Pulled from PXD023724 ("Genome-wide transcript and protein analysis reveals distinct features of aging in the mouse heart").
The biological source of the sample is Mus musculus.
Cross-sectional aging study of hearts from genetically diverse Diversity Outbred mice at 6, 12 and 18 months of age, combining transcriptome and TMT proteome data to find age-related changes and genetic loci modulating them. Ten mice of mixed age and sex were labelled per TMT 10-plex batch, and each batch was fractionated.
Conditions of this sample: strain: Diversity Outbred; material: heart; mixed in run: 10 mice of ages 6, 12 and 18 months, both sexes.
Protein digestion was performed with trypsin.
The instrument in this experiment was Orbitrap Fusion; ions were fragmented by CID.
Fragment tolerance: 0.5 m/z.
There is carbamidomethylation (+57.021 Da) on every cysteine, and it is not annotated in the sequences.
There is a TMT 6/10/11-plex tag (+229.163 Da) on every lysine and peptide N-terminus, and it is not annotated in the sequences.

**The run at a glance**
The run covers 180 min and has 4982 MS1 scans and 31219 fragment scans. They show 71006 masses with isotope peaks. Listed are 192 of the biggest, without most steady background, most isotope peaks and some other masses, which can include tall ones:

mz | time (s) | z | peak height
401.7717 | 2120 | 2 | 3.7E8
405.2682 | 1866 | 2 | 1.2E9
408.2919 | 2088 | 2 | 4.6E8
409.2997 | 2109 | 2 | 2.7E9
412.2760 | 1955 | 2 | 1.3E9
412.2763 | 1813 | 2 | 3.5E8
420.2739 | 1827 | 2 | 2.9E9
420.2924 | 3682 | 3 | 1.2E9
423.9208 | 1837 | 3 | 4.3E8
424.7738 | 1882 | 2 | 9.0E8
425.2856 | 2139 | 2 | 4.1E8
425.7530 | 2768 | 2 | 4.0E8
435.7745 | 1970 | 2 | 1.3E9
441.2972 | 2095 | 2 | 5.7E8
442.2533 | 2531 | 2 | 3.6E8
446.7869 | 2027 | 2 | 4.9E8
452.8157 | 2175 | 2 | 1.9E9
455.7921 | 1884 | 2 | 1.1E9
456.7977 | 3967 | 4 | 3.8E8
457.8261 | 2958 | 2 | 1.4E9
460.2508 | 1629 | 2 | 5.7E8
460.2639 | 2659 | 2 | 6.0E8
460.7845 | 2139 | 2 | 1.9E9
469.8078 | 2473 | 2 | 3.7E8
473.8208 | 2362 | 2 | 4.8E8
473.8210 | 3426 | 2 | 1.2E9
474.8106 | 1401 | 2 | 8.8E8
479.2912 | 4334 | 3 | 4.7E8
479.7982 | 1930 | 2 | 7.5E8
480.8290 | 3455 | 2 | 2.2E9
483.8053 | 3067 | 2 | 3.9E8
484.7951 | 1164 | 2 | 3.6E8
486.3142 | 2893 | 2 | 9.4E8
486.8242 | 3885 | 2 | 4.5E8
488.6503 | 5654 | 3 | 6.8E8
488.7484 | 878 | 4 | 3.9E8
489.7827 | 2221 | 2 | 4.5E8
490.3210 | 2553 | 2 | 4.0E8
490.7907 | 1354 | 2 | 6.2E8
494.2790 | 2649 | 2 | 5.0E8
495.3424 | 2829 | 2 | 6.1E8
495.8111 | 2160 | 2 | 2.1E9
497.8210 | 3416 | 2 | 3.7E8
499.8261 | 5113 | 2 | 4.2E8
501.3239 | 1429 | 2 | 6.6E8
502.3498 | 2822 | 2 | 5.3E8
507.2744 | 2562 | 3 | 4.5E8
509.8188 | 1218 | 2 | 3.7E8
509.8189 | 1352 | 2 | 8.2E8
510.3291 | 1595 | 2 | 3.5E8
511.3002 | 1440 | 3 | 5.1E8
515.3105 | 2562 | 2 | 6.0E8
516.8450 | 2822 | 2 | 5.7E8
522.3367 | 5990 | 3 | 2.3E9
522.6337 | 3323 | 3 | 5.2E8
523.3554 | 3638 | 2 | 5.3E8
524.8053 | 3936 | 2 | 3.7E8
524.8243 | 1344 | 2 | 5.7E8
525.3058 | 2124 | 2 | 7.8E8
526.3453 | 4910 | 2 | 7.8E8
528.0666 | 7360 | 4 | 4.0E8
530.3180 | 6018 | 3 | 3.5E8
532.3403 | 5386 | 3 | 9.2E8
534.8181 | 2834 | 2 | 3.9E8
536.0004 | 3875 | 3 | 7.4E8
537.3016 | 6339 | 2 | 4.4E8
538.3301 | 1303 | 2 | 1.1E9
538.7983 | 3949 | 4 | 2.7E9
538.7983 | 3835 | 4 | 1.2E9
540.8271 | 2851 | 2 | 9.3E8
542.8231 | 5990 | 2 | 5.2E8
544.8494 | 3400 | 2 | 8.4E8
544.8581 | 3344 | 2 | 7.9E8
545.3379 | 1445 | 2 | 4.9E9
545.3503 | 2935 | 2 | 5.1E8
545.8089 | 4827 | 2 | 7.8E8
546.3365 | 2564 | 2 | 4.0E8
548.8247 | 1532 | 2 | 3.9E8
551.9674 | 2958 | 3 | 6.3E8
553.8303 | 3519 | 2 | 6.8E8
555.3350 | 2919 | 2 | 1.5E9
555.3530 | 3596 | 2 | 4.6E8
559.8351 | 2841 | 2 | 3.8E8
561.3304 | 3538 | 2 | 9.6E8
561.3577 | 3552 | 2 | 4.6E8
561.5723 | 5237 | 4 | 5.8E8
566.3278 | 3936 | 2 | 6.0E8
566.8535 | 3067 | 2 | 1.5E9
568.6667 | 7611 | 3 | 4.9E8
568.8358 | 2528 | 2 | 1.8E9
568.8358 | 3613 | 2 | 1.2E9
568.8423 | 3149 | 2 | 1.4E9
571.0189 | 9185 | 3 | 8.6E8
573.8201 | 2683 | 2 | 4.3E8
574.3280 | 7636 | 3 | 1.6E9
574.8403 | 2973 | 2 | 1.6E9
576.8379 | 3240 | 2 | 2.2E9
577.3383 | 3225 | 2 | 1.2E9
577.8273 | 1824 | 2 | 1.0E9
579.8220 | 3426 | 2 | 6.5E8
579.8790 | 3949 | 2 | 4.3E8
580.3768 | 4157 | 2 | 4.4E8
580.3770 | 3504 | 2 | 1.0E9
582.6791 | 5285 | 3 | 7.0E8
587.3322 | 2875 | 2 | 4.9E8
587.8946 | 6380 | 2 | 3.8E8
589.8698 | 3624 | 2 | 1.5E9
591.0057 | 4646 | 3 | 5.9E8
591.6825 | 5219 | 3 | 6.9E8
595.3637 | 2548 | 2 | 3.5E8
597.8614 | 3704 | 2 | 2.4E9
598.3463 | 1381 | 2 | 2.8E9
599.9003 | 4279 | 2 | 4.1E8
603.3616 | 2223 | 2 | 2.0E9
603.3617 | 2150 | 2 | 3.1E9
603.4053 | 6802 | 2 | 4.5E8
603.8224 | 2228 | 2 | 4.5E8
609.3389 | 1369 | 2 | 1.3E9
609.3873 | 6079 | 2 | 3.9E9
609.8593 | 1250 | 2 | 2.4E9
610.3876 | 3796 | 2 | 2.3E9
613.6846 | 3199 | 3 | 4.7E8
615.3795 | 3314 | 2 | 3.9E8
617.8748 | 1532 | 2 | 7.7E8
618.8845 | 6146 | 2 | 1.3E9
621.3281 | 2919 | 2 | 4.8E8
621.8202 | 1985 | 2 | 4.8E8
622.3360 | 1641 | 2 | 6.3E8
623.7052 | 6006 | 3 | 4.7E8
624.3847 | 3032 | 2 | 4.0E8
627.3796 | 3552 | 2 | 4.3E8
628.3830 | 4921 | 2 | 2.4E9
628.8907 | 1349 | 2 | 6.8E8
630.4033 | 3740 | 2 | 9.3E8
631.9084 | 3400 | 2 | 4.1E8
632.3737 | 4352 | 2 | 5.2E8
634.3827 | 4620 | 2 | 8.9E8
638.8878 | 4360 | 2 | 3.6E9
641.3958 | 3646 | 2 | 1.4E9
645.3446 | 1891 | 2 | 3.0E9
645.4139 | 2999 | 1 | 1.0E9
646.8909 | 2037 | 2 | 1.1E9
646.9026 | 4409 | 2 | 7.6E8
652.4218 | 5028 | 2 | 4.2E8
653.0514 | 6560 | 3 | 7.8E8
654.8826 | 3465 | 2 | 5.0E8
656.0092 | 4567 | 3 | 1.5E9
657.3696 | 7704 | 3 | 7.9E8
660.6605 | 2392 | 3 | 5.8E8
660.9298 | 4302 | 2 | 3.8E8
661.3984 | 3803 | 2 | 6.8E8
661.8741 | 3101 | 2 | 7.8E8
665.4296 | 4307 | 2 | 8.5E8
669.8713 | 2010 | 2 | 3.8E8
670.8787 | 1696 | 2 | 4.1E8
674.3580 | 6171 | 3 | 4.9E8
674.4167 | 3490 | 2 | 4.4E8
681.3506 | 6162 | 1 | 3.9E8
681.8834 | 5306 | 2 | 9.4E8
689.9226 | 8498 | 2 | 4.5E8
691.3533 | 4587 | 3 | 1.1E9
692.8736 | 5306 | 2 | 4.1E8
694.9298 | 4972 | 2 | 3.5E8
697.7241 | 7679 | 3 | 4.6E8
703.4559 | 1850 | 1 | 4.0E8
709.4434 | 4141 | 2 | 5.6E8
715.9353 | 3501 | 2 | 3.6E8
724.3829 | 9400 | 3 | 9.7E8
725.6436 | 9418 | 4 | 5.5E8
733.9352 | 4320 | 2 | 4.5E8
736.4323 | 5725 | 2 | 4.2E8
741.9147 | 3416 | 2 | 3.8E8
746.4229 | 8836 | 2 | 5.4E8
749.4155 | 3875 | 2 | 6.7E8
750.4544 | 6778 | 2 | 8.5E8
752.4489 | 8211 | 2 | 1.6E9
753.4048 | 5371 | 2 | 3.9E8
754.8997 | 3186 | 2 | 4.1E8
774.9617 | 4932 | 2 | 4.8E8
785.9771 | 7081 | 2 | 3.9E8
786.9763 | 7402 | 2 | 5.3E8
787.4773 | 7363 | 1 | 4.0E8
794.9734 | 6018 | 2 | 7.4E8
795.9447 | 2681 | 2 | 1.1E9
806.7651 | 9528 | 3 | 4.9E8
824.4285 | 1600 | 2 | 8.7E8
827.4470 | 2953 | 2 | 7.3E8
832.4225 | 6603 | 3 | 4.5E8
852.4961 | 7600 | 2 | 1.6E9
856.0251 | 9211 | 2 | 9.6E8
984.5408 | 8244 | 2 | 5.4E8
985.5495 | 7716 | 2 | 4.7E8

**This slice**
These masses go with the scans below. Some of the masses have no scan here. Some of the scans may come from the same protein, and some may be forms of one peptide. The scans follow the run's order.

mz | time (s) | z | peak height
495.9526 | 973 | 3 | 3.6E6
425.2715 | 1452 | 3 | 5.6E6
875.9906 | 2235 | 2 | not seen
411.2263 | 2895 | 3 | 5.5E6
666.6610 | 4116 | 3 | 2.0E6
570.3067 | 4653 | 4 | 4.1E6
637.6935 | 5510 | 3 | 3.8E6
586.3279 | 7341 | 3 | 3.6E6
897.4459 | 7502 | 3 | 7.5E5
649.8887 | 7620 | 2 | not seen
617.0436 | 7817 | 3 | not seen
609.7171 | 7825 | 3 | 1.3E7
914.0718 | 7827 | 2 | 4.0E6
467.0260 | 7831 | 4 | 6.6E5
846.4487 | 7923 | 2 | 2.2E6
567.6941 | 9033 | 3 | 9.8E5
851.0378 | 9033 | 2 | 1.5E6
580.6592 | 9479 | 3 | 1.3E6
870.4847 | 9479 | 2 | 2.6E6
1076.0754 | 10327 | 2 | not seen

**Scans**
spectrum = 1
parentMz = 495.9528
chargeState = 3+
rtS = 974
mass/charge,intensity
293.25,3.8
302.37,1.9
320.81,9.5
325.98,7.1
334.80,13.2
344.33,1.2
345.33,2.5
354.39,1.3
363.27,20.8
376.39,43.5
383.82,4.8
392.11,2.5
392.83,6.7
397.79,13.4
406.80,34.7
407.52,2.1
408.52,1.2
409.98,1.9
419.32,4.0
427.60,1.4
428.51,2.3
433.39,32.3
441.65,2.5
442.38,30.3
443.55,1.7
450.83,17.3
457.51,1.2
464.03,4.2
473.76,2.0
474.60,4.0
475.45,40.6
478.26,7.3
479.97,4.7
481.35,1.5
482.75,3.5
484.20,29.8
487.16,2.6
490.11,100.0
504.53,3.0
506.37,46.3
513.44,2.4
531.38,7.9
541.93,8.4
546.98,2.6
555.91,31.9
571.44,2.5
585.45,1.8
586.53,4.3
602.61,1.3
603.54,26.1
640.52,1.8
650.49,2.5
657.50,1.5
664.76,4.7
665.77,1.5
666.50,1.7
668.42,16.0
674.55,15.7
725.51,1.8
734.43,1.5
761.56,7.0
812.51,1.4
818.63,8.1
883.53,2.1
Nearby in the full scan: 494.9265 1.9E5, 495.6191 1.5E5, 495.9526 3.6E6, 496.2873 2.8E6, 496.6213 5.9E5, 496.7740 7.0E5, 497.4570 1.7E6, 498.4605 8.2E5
Ranked matches:
1) DVSHGSAQVK (99%)
Assigned peaks:
- b4^2, 334.80
- b1, 345.33
- b5^2, 363.27
- y1, 376.39
- b6-H2O^2, 397.79
- b6^2, 406.80
- b7-H2O^2, 433.39
- b7^2, 442.38
- y2, 475.45
- parent-H2O^3, 490.11
- b8^2, 506.37
- b3, 531.38
- b9^2, 555.91
- y9^2, 571.44
- y3, 603.54
- b4-H2O, 650.49
- b4, 668.42
- y4, 674.55
- b5, 725.51
- y5, 761.56
- b6, 812.51
- y6, 818.63
- b7, 883.53

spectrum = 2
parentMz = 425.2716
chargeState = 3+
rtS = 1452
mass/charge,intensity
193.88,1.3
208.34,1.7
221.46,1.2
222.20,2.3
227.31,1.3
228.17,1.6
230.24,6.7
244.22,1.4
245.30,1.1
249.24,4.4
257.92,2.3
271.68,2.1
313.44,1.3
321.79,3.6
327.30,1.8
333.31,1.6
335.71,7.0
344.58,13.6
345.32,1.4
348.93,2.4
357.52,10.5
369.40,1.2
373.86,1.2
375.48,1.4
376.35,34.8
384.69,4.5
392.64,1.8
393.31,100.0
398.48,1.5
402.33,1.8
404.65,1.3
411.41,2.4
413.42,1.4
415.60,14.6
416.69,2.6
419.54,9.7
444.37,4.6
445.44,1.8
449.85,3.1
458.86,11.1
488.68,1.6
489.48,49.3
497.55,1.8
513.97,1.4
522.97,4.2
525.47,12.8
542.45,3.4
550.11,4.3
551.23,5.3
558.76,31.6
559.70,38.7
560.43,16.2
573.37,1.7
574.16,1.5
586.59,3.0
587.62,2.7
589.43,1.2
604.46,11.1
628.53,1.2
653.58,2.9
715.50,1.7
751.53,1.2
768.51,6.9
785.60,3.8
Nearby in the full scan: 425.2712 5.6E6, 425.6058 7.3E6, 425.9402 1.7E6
Ranked matches:
1) RGVQDLK (99%)
Assigned peaks:
- b2^2, 222.20
- b4^2, 335.71
- y1, 376.35
- b5^2, 393.31
- parent-H2O^3, 419.54
- b6^2, 449.85
- y2, 489.48
- b3-NH3, 525.47
- b3, 542.45
- y3, 604.46
- b5-NH3, 768.51
- b5, 785.60

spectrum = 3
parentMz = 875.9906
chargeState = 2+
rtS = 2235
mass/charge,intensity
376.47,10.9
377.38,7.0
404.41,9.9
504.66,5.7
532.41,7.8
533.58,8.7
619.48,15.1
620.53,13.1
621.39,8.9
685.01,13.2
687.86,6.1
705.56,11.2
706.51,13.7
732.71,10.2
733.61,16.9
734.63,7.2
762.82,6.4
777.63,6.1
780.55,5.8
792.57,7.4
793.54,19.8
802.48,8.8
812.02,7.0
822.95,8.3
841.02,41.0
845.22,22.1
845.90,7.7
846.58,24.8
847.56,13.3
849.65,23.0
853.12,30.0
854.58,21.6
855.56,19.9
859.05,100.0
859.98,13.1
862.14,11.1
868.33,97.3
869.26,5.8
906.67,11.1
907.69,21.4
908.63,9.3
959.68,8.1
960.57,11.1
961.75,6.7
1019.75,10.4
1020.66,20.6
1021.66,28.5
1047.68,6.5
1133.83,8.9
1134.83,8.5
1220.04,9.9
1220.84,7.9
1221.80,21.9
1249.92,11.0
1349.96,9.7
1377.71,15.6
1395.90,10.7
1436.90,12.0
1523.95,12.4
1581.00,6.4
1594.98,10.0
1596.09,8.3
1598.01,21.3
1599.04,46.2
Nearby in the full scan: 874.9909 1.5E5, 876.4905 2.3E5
Ranked matches:
1) SSQSLLNSSNQK (90%)
Assigned peaks:
- b2, 404.41
- b3, 532.41
- b4, 619.48
- y4, 705.56
- y5, 792.57
- y6, 906.67
- b7, 959.68
- y7, 1019.75
- b9, 1133.83

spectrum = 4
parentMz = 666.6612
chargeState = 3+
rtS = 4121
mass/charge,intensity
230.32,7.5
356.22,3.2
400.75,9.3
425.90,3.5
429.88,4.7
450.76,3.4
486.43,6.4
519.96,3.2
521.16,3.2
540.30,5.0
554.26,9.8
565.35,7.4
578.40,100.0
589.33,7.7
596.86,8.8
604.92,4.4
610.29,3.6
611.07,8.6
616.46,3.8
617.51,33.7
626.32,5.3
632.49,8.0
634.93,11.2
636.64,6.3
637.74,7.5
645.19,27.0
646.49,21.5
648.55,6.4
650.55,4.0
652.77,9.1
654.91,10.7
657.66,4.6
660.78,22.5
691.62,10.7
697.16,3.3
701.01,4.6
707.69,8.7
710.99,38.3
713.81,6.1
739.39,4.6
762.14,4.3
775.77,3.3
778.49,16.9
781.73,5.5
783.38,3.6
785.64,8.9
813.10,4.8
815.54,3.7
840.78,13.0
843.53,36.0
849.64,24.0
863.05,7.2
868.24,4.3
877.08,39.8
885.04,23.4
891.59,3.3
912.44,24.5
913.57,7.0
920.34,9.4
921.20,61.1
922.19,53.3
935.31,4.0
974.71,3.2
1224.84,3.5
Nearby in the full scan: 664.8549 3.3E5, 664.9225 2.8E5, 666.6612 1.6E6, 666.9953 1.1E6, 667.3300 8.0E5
Ranked matches:
1) AQGMPEGGGALAEGFQAR plus a sodium ion in place of a proton (+21.982 Da), site not determined (90%)
Assigned peaks:
- y3-H2O, 356.22
- b3, 486.43
- b10^2, 554.26
- y5, 578.40
- b11^2, 611.07
- b4, 617.51
- b12^2, 646.49
- parent-H2O^3, 660.78
- y14^2, 691.62
- y6, 707.69
- b13^2, 710.99
- b14^2, 739.39
- y7, 778.49
- y16^2, 785.64
- b15^2, 813.10
- y17^2, 849.64
- b16^2, 877.08
- y8, 891.59
- b17^2, 912.44

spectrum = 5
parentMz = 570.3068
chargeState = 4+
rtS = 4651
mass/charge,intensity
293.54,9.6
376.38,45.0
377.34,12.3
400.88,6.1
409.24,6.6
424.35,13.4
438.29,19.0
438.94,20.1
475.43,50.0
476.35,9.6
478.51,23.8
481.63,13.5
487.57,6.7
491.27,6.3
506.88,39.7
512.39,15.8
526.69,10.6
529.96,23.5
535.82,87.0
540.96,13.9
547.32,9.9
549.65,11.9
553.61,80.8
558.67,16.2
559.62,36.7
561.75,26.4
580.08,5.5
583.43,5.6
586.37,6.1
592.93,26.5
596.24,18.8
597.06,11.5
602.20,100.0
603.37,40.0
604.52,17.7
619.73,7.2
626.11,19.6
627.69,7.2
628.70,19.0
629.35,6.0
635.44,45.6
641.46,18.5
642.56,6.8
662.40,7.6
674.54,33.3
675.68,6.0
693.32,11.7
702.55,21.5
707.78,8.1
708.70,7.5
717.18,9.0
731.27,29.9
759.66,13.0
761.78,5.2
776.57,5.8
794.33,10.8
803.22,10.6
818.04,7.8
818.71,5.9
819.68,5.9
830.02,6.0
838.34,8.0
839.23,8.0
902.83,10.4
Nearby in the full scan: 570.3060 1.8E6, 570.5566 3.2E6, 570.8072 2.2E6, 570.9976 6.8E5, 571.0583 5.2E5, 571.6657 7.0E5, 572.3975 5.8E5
Compared with scan 1, the neutral mass is about 792.36 Da heavier. Recurring here: that scan's y1, y2, y4 and y6. Moved by the same mass, divided by the ion's charge: scan 1's b4^2 to 731.27 (b10^2 here), b5^2 to 759.66 (b11^2 here), b6^2 to 803.22 (b12^2 here), b8^2 to 902.83 (b14^2 here).
Ranked matches:
1) TYFPHFDVSHGSAQVK (99%)
Assigned peaks:
- y1, 376.38
- y1+i, 377.34
- b5^2, 438.29
- y2, 475.43
- y7^2, 478.51
- b11^3, 506.88
- b12^3, 535.82
- b13^3, 559.62
- b14^3, 602.20
- b15^3, 635.44
- b3, 641.46
- b3+i, 642.56
- b9^2, 662.40
- y4, 674.54
- y4+i, 675.68
- y11^2, 702.55
- b10^2, 731.27
- b11^2, 759.66
- b12^2, 803.22
- y6, 818.71
- b14^2, 902.83

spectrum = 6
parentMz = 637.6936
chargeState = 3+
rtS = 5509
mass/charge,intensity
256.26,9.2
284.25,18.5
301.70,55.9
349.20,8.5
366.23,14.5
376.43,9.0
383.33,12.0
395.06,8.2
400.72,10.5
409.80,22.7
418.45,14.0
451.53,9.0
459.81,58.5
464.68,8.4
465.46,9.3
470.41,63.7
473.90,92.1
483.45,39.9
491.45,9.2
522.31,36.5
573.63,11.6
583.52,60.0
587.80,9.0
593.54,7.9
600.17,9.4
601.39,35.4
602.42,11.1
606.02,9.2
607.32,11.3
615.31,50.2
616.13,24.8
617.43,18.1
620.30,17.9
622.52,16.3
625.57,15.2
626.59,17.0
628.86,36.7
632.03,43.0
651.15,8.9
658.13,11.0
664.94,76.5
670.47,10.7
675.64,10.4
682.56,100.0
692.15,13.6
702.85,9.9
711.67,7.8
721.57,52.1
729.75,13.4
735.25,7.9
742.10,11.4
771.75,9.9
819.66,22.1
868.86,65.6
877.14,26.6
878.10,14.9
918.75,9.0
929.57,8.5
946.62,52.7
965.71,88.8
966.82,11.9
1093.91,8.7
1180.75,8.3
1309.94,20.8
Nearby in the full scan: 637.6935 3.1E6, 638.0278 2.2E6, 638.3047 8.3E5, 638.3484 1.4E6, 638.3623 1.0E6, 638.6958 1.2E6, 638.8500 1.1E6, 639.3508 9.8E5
Ranked matches:
1) RTDESQPWVLPVVR (99%)
Assigned peaks:
- y2-H2O, 256.26
- b3^2, 301.70
- b4^2, 366.23
- b5^2, 409.80
- y4, 470.41
- b6^2, 473.90
- y8^2, 483.45
- b7^2, 522.31
- y5, 583.52
- b8^2, 615.31
- parent-H2O^3, 632.03
- b9^2, 664.94
- y6, 682.56
- b10^2, 721.57
- b12^2, 819.66
- b6-NH3, 929.57
- b6, 946.62
- y8, 965.71
- y8+i, 966.82
- y9, 1093.91
- y10, 1180.75
- y11, 1309.94

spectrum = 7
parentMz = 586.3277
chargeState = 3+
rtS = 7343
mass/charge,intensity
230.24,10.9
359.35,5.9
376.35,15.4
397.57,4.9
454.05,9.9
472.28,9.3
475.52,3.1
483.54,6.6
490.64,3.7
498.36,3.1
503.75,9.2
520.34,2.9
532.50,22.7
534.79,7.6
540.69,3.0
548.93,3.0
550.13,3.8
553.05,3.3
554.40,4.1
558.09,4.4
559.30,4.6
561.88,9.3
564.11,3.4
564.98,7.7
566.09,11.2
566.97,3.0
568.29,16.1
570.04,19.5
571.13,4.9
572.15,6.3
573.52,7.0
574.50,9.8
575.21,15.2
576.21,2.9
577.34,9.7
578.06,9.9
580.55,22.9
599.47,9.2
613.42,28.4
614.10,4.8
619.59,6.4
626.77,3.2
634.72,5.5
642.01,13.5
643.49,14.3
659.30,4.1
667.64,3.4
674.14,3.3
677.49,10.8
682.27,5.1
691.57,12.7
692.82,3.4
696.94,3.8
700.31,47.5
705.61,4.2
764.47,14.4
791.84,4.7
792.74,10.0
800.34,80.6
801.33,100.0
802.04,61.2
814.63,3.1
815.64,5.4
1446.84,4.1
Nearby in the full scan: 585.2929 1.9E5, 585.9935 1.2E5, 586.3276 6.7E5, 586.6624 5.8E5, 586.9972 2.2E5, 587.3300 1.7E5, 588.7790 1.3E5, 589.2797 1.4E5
Ranked matches:
1) ELFPVQMEGVK with a sodium ion in place of a proton (+21.982 Da) (unlocalised) (90%)
Assigned peaks:
- y1, 376.35
- b2 or b6^2, 472.28
- y2, 475.52
- y3, 532.50
- y8^2, 570.04
- parent-H2O^3, 580.55
- b8^2, 613.42
- b3, 619.59
- b9^2, 642.01
- y9^2, 643.49
- b10^2, 691.57
- y10^2, 700.31
- y5, 814.63
- b5, 815.64

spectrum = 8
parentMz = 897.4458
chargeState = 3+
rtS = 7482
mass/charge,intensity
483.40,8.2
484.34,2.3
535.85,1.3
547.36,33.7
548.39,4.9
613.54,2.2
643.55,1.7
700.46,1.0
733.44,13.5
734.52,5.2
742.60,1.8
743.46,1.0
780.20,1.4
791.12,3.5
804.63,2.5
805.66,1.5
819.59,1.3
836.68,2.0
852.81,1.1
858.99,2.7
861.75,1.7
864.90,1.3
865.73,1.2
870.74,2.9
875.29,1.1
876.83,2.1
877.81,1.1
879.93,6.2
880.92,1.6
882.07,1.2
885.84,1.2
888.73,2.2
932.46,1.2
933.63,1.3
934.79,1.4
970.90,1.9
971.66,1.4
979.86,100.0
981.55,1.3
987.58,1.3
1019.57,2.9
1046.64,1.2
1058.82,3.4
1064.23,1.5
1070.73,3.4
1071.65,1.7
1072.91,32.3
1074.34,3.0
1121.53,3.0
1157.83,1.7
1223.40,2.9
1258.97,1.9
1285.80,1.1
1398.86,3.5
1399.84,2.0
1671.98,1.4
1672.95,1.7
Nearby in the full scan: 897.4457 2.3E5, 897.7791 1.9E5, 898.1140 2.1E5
Ranked matches:
1) GNVLEGGDVSGALCISQAWPGM[Oxidation]AR (98%)
Assigned peaks:
- b3-NH3, 483.40
- b3-NH3+i, 484.34
- y5, 547.36
- y5+i, 548.39
- b4, 613.54
- y6, 733.44
- y6+i, 734.52
- y7, 804.63
- y7+i, 805.66
- b15^2, 836.68
- b16^2, 879.93
- b18^2, 979.86
- y9, 1019.57
- b9, 1070.73
- b9+i, 1071.65
- b19^2, 1072.91
- b22^2, 1223.40
- b12, 1285.80
- b13, 1398.86
- b13+i, 1399.84
- b15, 1671.98
- b15+i, 1672.95

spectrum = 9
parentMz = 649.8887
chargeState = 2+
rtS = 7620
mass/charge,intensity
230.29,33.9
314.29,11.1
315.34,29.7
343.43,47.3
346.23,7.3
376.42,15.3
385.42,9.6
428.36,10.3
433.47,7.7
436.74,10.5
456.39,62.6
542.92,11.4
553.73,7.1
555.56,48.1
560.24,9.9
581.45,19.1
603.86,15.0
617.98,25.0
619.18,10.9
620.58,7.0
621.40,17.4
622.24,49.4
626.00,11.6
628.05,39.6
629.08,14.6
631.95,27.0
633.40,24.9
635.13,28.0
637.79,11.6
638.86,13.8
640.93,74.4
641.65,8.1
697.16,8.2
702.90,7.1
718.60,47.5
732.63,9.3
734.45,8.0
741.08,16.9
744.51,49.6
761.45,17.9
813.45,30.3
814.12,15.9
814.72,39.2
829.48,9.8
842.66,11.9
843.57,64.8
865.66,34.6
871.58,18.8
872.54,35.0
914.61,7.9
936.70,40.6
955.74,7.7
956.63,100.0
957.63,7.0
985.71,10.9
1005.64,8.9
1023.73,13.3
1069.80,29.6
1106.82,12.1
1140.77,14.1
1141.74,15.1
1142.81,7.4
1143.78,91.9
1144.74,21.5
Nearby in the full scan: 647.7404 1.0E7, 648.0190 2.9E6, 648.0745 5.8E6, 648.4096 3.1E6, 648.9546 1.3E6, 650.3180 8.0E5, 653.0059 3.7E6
Ranked matches:
1) LLVYFASTR (99%)
Assigned peaks:
- a1, 315.34
- b1, 343.43
- y3-NH3, 346.23
- a2, 428.36
- b2, 456.39
- b3, 555.56
- y5, 581.45
- parent-H2O^2, 640.93
- b4, 718.60
- y6, 744.51
- y7, 843.57
- b5, 865.66
- b6, 936.70
- y8, 956.63
- y8+i, 957.63
- b7-H2O, 1005.64
- b7, 1023.73
- b8-H2O, 1106.82

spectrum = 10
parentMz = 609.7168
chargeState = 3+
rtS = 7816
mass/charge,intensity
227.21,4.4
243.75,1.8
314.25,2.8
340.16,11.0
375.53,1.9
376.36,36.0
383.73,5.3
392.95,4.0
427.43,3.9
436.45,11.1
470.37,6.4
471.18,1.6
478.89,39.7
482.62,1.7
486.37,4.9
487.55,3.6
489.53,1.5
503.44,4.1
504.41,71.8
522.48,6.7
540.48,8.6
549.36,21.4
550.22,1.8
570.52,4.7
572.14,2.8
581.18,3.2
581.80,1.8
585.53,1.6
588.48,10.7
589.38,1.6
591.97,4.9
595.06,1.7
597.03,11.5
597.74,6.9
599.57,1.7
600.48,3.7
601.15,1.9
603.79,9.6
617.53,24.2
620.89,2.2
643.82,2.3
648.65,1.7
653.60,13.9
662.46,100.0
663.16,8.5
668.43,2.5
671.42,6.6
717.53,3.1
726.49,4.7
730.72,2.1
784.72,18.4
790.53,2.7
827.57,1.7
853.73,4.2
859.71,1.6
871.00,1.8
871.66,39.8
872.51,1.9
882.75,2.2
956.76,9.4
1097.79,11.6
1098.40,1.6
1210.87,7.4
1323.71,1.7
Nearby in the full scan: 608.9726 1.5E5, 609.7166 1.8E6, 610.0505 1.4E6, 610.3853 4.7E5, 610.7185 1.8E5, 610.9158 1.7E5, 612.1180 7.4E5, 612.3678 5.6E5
Ranked matches:
1) VLGATLSPELIQK (99%)
Assigned peaks:
- y1, 376.36
- b6^2, 392.95
- b7-H2O^2, 427.43
- b7^2, 436.45
- y6^2, 478.89
- y2-H2O, 486.37
- y2, 504.41
- y7^2, 522.48
- b9-H2O^2, 540.48
- b9^2, 549.36
- b4, 570.52
- b10-H2O^2, 597.03
- y3-NH3, 600.48
- parent-H2O^3, 603.79
- y3, 617.53
- b11-H2O^2 or b5-H2O, 653.60
- b11^2, 662.46
- b5, 671.42
- b12-H2O^2, 717.53
- b12^2, 726.49
- y4, 730.72
- b6, 784.72
- b7-H2O, 853.73
- b7, 871.66
- b7+i, 872.51
- y6, 956.76
- b9, 1097.79
- b10, 1210.87

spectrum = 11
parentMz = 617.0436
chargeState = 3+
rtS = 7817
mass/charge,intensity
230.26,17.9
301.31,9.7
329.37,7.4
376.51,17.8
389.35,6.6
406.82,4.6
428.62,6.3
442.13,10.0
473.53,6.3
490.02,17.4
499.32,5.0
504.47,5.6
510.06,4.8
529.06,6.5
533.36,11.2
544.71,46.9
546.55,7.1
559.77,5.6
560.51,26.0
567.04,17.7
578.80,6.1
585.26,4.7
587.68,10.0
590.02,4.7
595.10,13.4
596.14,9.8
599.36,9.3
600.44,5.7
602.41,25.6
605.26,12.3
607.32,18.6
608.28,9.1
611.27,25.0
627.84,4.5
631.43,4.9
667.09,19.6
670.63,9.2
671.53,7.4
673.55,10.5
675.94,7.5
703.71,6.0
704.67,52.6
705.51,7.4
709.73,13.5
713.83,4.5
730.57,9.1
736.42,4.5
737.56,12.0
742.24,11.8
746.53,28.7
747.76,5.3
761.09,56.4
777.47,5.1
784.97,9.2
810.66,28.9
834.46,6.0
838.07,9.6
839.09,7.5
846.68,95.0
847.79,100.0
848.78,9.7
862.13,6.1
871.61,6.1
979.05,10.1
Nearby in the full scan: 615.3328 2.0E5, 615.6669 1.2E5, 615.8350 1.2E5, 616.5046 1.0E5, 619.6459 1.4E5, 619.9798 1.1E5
Against scan 10, the neutral mass is about 21.98 Da heavier. Shared peaks include scan 10's b7, y1, y2 and y4. Shifted by that mass, divided by the ion's charge: that scan's b9^2 to 560.51, b11^2 to 673.55, b12^2 to 737.56, y6^2 to 490.02, y7^2 to 533.36.
Ranked matches:
1) VLGATLSPELIQK and a sodium ion in place of a proton (+21.982 Da), position not fixed by the fragments (90%)
Assigned peaks:
- a1, 301.31
- b1, 329.37
- y1, 376.51
- b2, 442.13
- y6^2, 490.02
- b3, 499.32
- y2, 504.47
- y7^2, 533.36
- b9^2, 560.51
- y8^2, 590.02
- y3-H2O, 599.36
- parent-H2O^3, 611.27
- y10-H2O^2, 667.09
- b11^2, 673.55
- y10^2, 675.94
- y11^2, 704.67
- y4, 730.57
- b12^2, 737.56
- y12^2, 761.09
- b7, 871.61

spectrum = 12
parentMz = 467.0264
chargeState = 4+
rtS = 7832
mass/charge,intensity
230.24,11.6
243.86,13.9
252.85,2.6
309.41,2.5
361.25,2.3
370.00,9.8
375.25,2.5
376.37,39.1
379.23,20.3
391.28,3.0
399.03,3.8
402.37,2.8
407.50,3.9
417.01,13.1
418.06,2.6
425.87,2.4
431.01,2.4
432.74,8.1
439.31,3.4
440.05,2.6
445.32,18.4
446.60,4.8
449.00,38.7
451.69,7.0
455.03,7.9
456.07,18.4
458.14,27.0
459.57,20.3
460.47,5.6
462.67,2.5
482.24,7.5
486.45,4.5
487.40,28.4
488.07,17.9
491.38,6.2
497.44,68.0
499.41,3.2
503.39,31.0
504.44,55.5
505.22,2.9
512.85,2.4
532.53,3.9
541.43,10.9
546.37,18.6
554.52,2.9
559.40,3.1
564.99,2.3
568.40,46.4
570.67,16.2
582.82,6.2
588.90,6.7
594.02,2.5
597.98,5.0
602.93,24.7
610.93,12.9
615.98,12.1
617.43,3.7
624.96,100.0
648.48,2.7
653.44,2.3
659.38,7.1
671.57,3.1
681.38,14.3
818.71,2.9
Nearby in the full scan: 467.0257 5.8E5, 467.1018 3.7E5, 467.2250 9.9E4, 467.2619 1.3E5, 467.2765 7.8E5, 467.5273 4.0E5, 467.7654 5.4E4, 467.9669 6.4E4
Relative to scan 10, this peptide measures about 37.95 Da heavier. The peaks in common include scan 10's b4, b5, y1, y2 and y3. Moved by the same mass, divided by the ion's charge: scan 10's b9^2 to 568.40, b11^2 to 681.38, y7^2 to 541.43.
Ranked matches:
1) VLGATLSPELIQK with a calcium ion in place of two protons (+37.947 Da) (unlocalised) (90%)
Assigned peaks:
- y1, 376.37
- y2-NH3, 487.40
- b3, 499.41
- y2, 504.44
- y7^2, 541.43
- b9^2, 568.40
- b4, 570.67
- y8^2, 597.98
- b10-H2O^2, 615.98
- y3, 617.43
- b10^2, 624.96
- y9^2, 648.48
- b5, 671.57
- b11^2, 681.38

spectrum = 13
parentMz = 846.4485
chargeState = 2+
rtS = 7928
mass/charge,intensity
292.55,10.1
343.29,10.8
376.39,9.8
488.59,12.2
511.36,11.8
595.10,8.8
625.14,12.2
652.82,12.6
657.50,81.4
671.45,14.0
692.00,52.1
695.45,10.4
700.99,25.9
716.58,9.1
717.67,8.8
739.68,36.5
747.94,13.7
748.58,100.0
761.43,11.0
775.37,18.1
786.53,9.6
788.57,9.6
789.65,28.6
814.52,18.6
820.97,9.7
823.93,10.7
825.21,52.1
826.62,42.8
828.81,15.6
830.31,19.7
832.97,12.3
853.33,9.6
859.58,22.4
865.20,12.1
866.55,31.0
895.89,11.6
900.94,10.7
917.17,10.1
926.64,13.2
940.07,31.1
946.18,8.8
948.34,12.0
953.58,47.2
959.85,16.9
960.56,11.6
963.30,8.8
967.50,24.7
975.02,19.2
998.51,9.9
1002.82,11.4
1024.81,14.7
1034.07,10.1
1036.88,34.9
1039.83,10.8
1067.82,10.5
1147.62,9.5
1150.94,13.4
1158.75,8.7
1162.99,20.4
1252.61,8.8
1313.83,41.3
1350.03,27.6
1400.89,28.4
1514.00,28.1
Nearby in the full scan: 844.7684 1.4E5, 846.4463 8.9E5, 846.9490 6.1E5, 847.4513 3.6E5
Ranked matches:
1) LPAEVSPINYSLC (99%)
Assigned peaks:
- b1, 343.29
- b3, 511.36
- b5, 739.68
- b6, 826.62
- y7, 866.55
- y8, 953.58
- b8, 1036.88
- b9, 1150.94
- y11, 1252.61
- b10, 1313.83
- b11, 1400.89
- b12, 1514.00

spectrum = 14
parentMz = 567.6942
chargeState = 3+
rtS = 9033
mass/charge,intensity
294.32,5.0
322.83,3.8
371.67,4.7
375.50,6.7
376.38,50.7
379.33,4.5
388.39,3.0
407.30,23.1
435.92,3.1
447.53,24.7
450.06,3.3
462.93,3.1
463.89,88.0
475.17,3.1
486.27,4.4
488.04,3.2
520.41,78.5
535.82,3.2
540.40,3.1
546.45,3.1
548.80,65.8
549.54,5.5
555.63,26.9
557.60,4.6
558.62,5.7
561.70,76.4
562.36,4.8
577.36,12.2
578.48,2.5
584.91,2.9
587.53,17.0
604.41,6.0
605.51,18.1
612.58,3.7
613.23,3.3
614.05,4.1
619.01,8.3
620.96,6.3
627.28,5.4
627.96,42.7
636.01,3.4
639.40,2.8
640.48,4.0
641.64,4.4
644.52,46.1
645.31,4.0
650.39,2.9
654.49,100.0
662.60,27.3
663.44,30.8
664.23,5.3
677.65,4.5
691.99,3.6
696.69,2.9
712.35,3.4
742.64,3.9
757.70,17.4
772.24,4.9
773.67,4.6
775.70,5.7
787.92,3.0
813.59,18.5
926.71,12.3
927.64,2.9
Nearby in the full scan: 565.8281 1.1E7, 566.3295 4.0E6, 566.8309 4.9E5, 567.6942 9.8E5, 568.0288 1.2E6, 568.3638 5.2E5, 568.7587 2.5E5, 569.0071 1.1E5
Ranked matches:
1) ISIAQAILGGTAK (99%)
Assigned peaks:
- y1, 376.38
- y6^2, 388.39
- b6^2, 407.30
- y2, 447.53
- b7^2, 463.89
- b8^2, 520.41
- b9^2 or y3, 548.80
- b10^2, 577.36
- y4-H2O, 587.53
- y4, 605.51
- b11-H2O^2, 619.01
- b11^2, 627.96
- b12-H2O^2, 654.49
- y5, 662.60
- b12^2, 663.44
- b5, 742.64
- y6-H2O, 757.70
- y6, 775.70
- b6, 813.59
- b7, 926.71
- b7+i, 927.64

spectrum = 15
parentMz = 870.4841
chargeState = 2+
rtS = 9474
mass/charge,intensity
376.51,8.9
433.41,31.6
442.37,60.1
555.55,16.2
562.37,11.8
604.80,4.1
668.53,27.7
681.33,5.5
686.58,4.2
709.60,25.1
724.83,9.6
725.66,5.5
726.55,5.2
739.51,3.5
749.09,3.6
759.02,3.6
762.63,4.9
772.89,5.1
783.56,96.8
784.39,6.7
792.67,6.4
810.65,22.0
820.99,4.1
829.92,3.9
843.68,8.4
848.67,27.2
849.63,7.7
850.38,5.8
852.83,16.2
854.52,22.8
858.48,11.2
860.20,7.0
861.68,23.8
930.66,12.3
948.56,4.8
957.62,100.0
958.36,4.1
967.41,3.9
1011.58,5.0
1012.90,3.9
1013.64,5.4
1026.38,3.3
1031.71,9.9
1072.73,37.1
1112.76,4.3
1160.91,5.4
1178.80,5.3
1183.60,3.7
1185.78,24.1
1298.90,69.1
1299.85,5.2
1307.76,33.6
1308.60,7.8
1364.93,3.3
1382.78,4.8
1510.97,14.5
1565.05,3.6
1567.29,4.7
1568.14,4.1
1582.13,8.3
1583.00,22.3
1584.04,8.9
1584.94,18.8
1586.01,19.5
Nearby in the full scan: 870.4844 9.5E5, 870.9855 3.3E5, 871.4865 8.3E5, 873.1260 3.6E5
Ranked matches:
1) PDLLDFTFEGK (99%)
Assigned peaks:
- y1, 376.51
- y2, 433.41
- b2, 442.37
- b3, 555.55
- y3, 562.37
- b4, 668.53
- y4, 709.60
- b5, 783.56
- b5+i, 784.39
- y5-H2O, 792.67
- y5, 810.65
- parent-H2O^2, 861.68
- b6, 930.66
- y6, 957.62
- b7-H2O, 1013.64
- b7, 1031.71
- y7, 1072.73
- b8, 1178.80
- y8, 1185.78
- y9, 1298.90
- y9+i, 1299.85
- b9, 1307.76
- b9+i, 1308.60
- b10, 1364.93

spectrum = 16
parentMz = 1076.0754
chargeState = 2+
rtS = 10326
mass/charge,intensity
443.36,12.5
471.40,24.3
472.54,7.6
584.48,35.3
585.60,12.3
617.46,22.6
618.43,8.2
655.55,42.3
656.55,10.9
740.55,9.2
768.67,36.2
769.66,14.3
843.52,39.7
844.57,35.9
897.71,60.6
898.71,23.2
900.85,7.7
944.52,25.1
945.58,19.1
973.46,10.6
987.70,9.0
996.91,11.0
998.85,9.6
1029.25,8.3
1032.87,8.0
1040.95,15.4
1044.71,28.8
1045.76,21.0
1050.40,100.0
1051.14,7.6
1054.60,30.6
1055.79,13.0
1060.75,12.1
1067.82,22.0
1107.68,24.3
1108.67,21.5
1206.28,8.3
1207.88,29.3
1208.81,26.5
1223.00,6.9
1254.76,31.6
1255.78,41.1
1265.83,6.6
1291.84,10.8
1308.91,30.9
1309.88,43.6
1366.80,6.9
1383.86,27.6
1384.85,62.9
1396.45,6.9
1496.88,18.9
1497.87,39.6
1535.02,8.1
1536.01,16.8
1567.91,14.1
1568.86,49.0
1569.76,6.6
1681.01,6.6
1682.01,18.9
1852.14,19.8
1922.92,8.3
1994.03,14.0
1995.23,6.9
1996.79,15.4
Ranked matches:
1) AGLLALEFYTPEAANWR (99%)
Assigned peaks:
- a3, 443.36
- b3, 471.40
- b3+i, 472.54
- b4, 584.48
- b4+i, 585.60
- y5, 617.46
- y5+i, 618.43
- b5, 655.55
- b5+i, 656.55
- b6, 768.67
- b6+i, 769.66
- y7, 843.52
- b7, 897.71
- b7+i, 898.71
- y8, 944.52
- y8+i, 945.58
- b8, 1044.71
- b8+i, 1045.76
- y9, 1107.68
- y9+i, 1108.67
- b9, 1207.88
- b9+i, 1208.81
- y10, 1254.76
- b10, 1308.91
- y11-NH3, 1366.80
- y11, 1383.86
- y12, 1496.88
- b12, 1535.02
- y13, 1567.91
- y14, 1681.01

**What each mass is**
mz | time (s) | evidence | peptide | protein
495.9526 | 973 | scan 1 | DVSHGSAQVK | Hba (or a close relative)
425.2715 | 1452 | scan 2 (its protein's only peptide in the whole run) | RGVQDLK | Lifr (rests on one peptide)
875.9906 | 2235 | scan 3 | SSQSLLNSSNQK | Igkv8-24
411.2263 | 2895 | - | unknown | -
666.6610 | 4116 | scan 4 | AQGMPEGGGALAEGFQAR, carrying a sodium ion in place of a proton (+21.982 Da) at an undetermined site | Mfn1
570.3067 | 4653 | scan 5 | TYFPHFDVSHGSAQVK | Hba (or a close relative)
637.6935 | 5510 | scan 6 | RTDESQPWVLPVVR | Got1
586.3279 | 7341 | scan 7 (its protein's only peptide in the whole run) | ELFPVQMEGVK with a sodium ion in place of a proton (+21.982 Da); the site is not settled | Tomm40 (rests on one peptide)
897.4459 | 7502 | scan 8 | GNVLEGGDVSGALCISQAWPGM[Oxidation]AR | Acss1
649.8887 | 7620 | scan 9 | LLVYFASTR | Igkv8-24
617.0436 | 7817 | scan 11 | VLGATLSPELIQK with a sodium ion in place of a proton (+21.982 Da); the site is not settled | Npepps
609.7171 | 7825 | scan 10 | VLGATLSPELIQK | Npepps
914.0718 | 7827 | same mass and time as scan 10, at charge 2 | VLGATLSPELIQK | Npepps
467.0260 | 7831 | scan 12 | VLGATLSPELIQK and a calcium ion in place of two protons (+37.947 Da), position not fixed by the fragments | Npepps
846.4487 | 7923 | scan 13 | LPAEVSPINYSLC | Npepps
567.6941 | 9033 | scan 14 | ISIAQAILGGTAK | Dnaja3
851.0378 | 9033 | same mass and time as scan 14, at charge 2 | ISIAQAILGGTAK | Dnaja3
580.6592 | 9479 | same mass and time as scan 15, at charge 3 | PDLLDFTFEGK | Npepps
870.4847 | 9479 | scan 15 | PDLLDFTFEGK | Npepps
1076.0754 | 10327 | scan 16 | AGLLALEFYTPEAANWR | Dpp3

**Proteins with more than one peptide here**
- Scans 1 and 5: 2 peptides of Hemoglobin subunit alpha (Hba, P01942). These scans cover residues 42-57 of its 142 residues.
- Scans 3 and 9: 2 peptides of Immunoglobulin kappa chain variable 8-24 (Igkv8-24, A0A140T8P5). These scans cover residues 45-56 and 72-80 of its 121 residues.
- Scans 10, 11, 12, 13 and 15: 3 peptides of Puromycin-sensitive aminopeptidase (Npepps, Q11011). These scans cover residues 55-67, 70-80 and 783-795 of its 920 residues.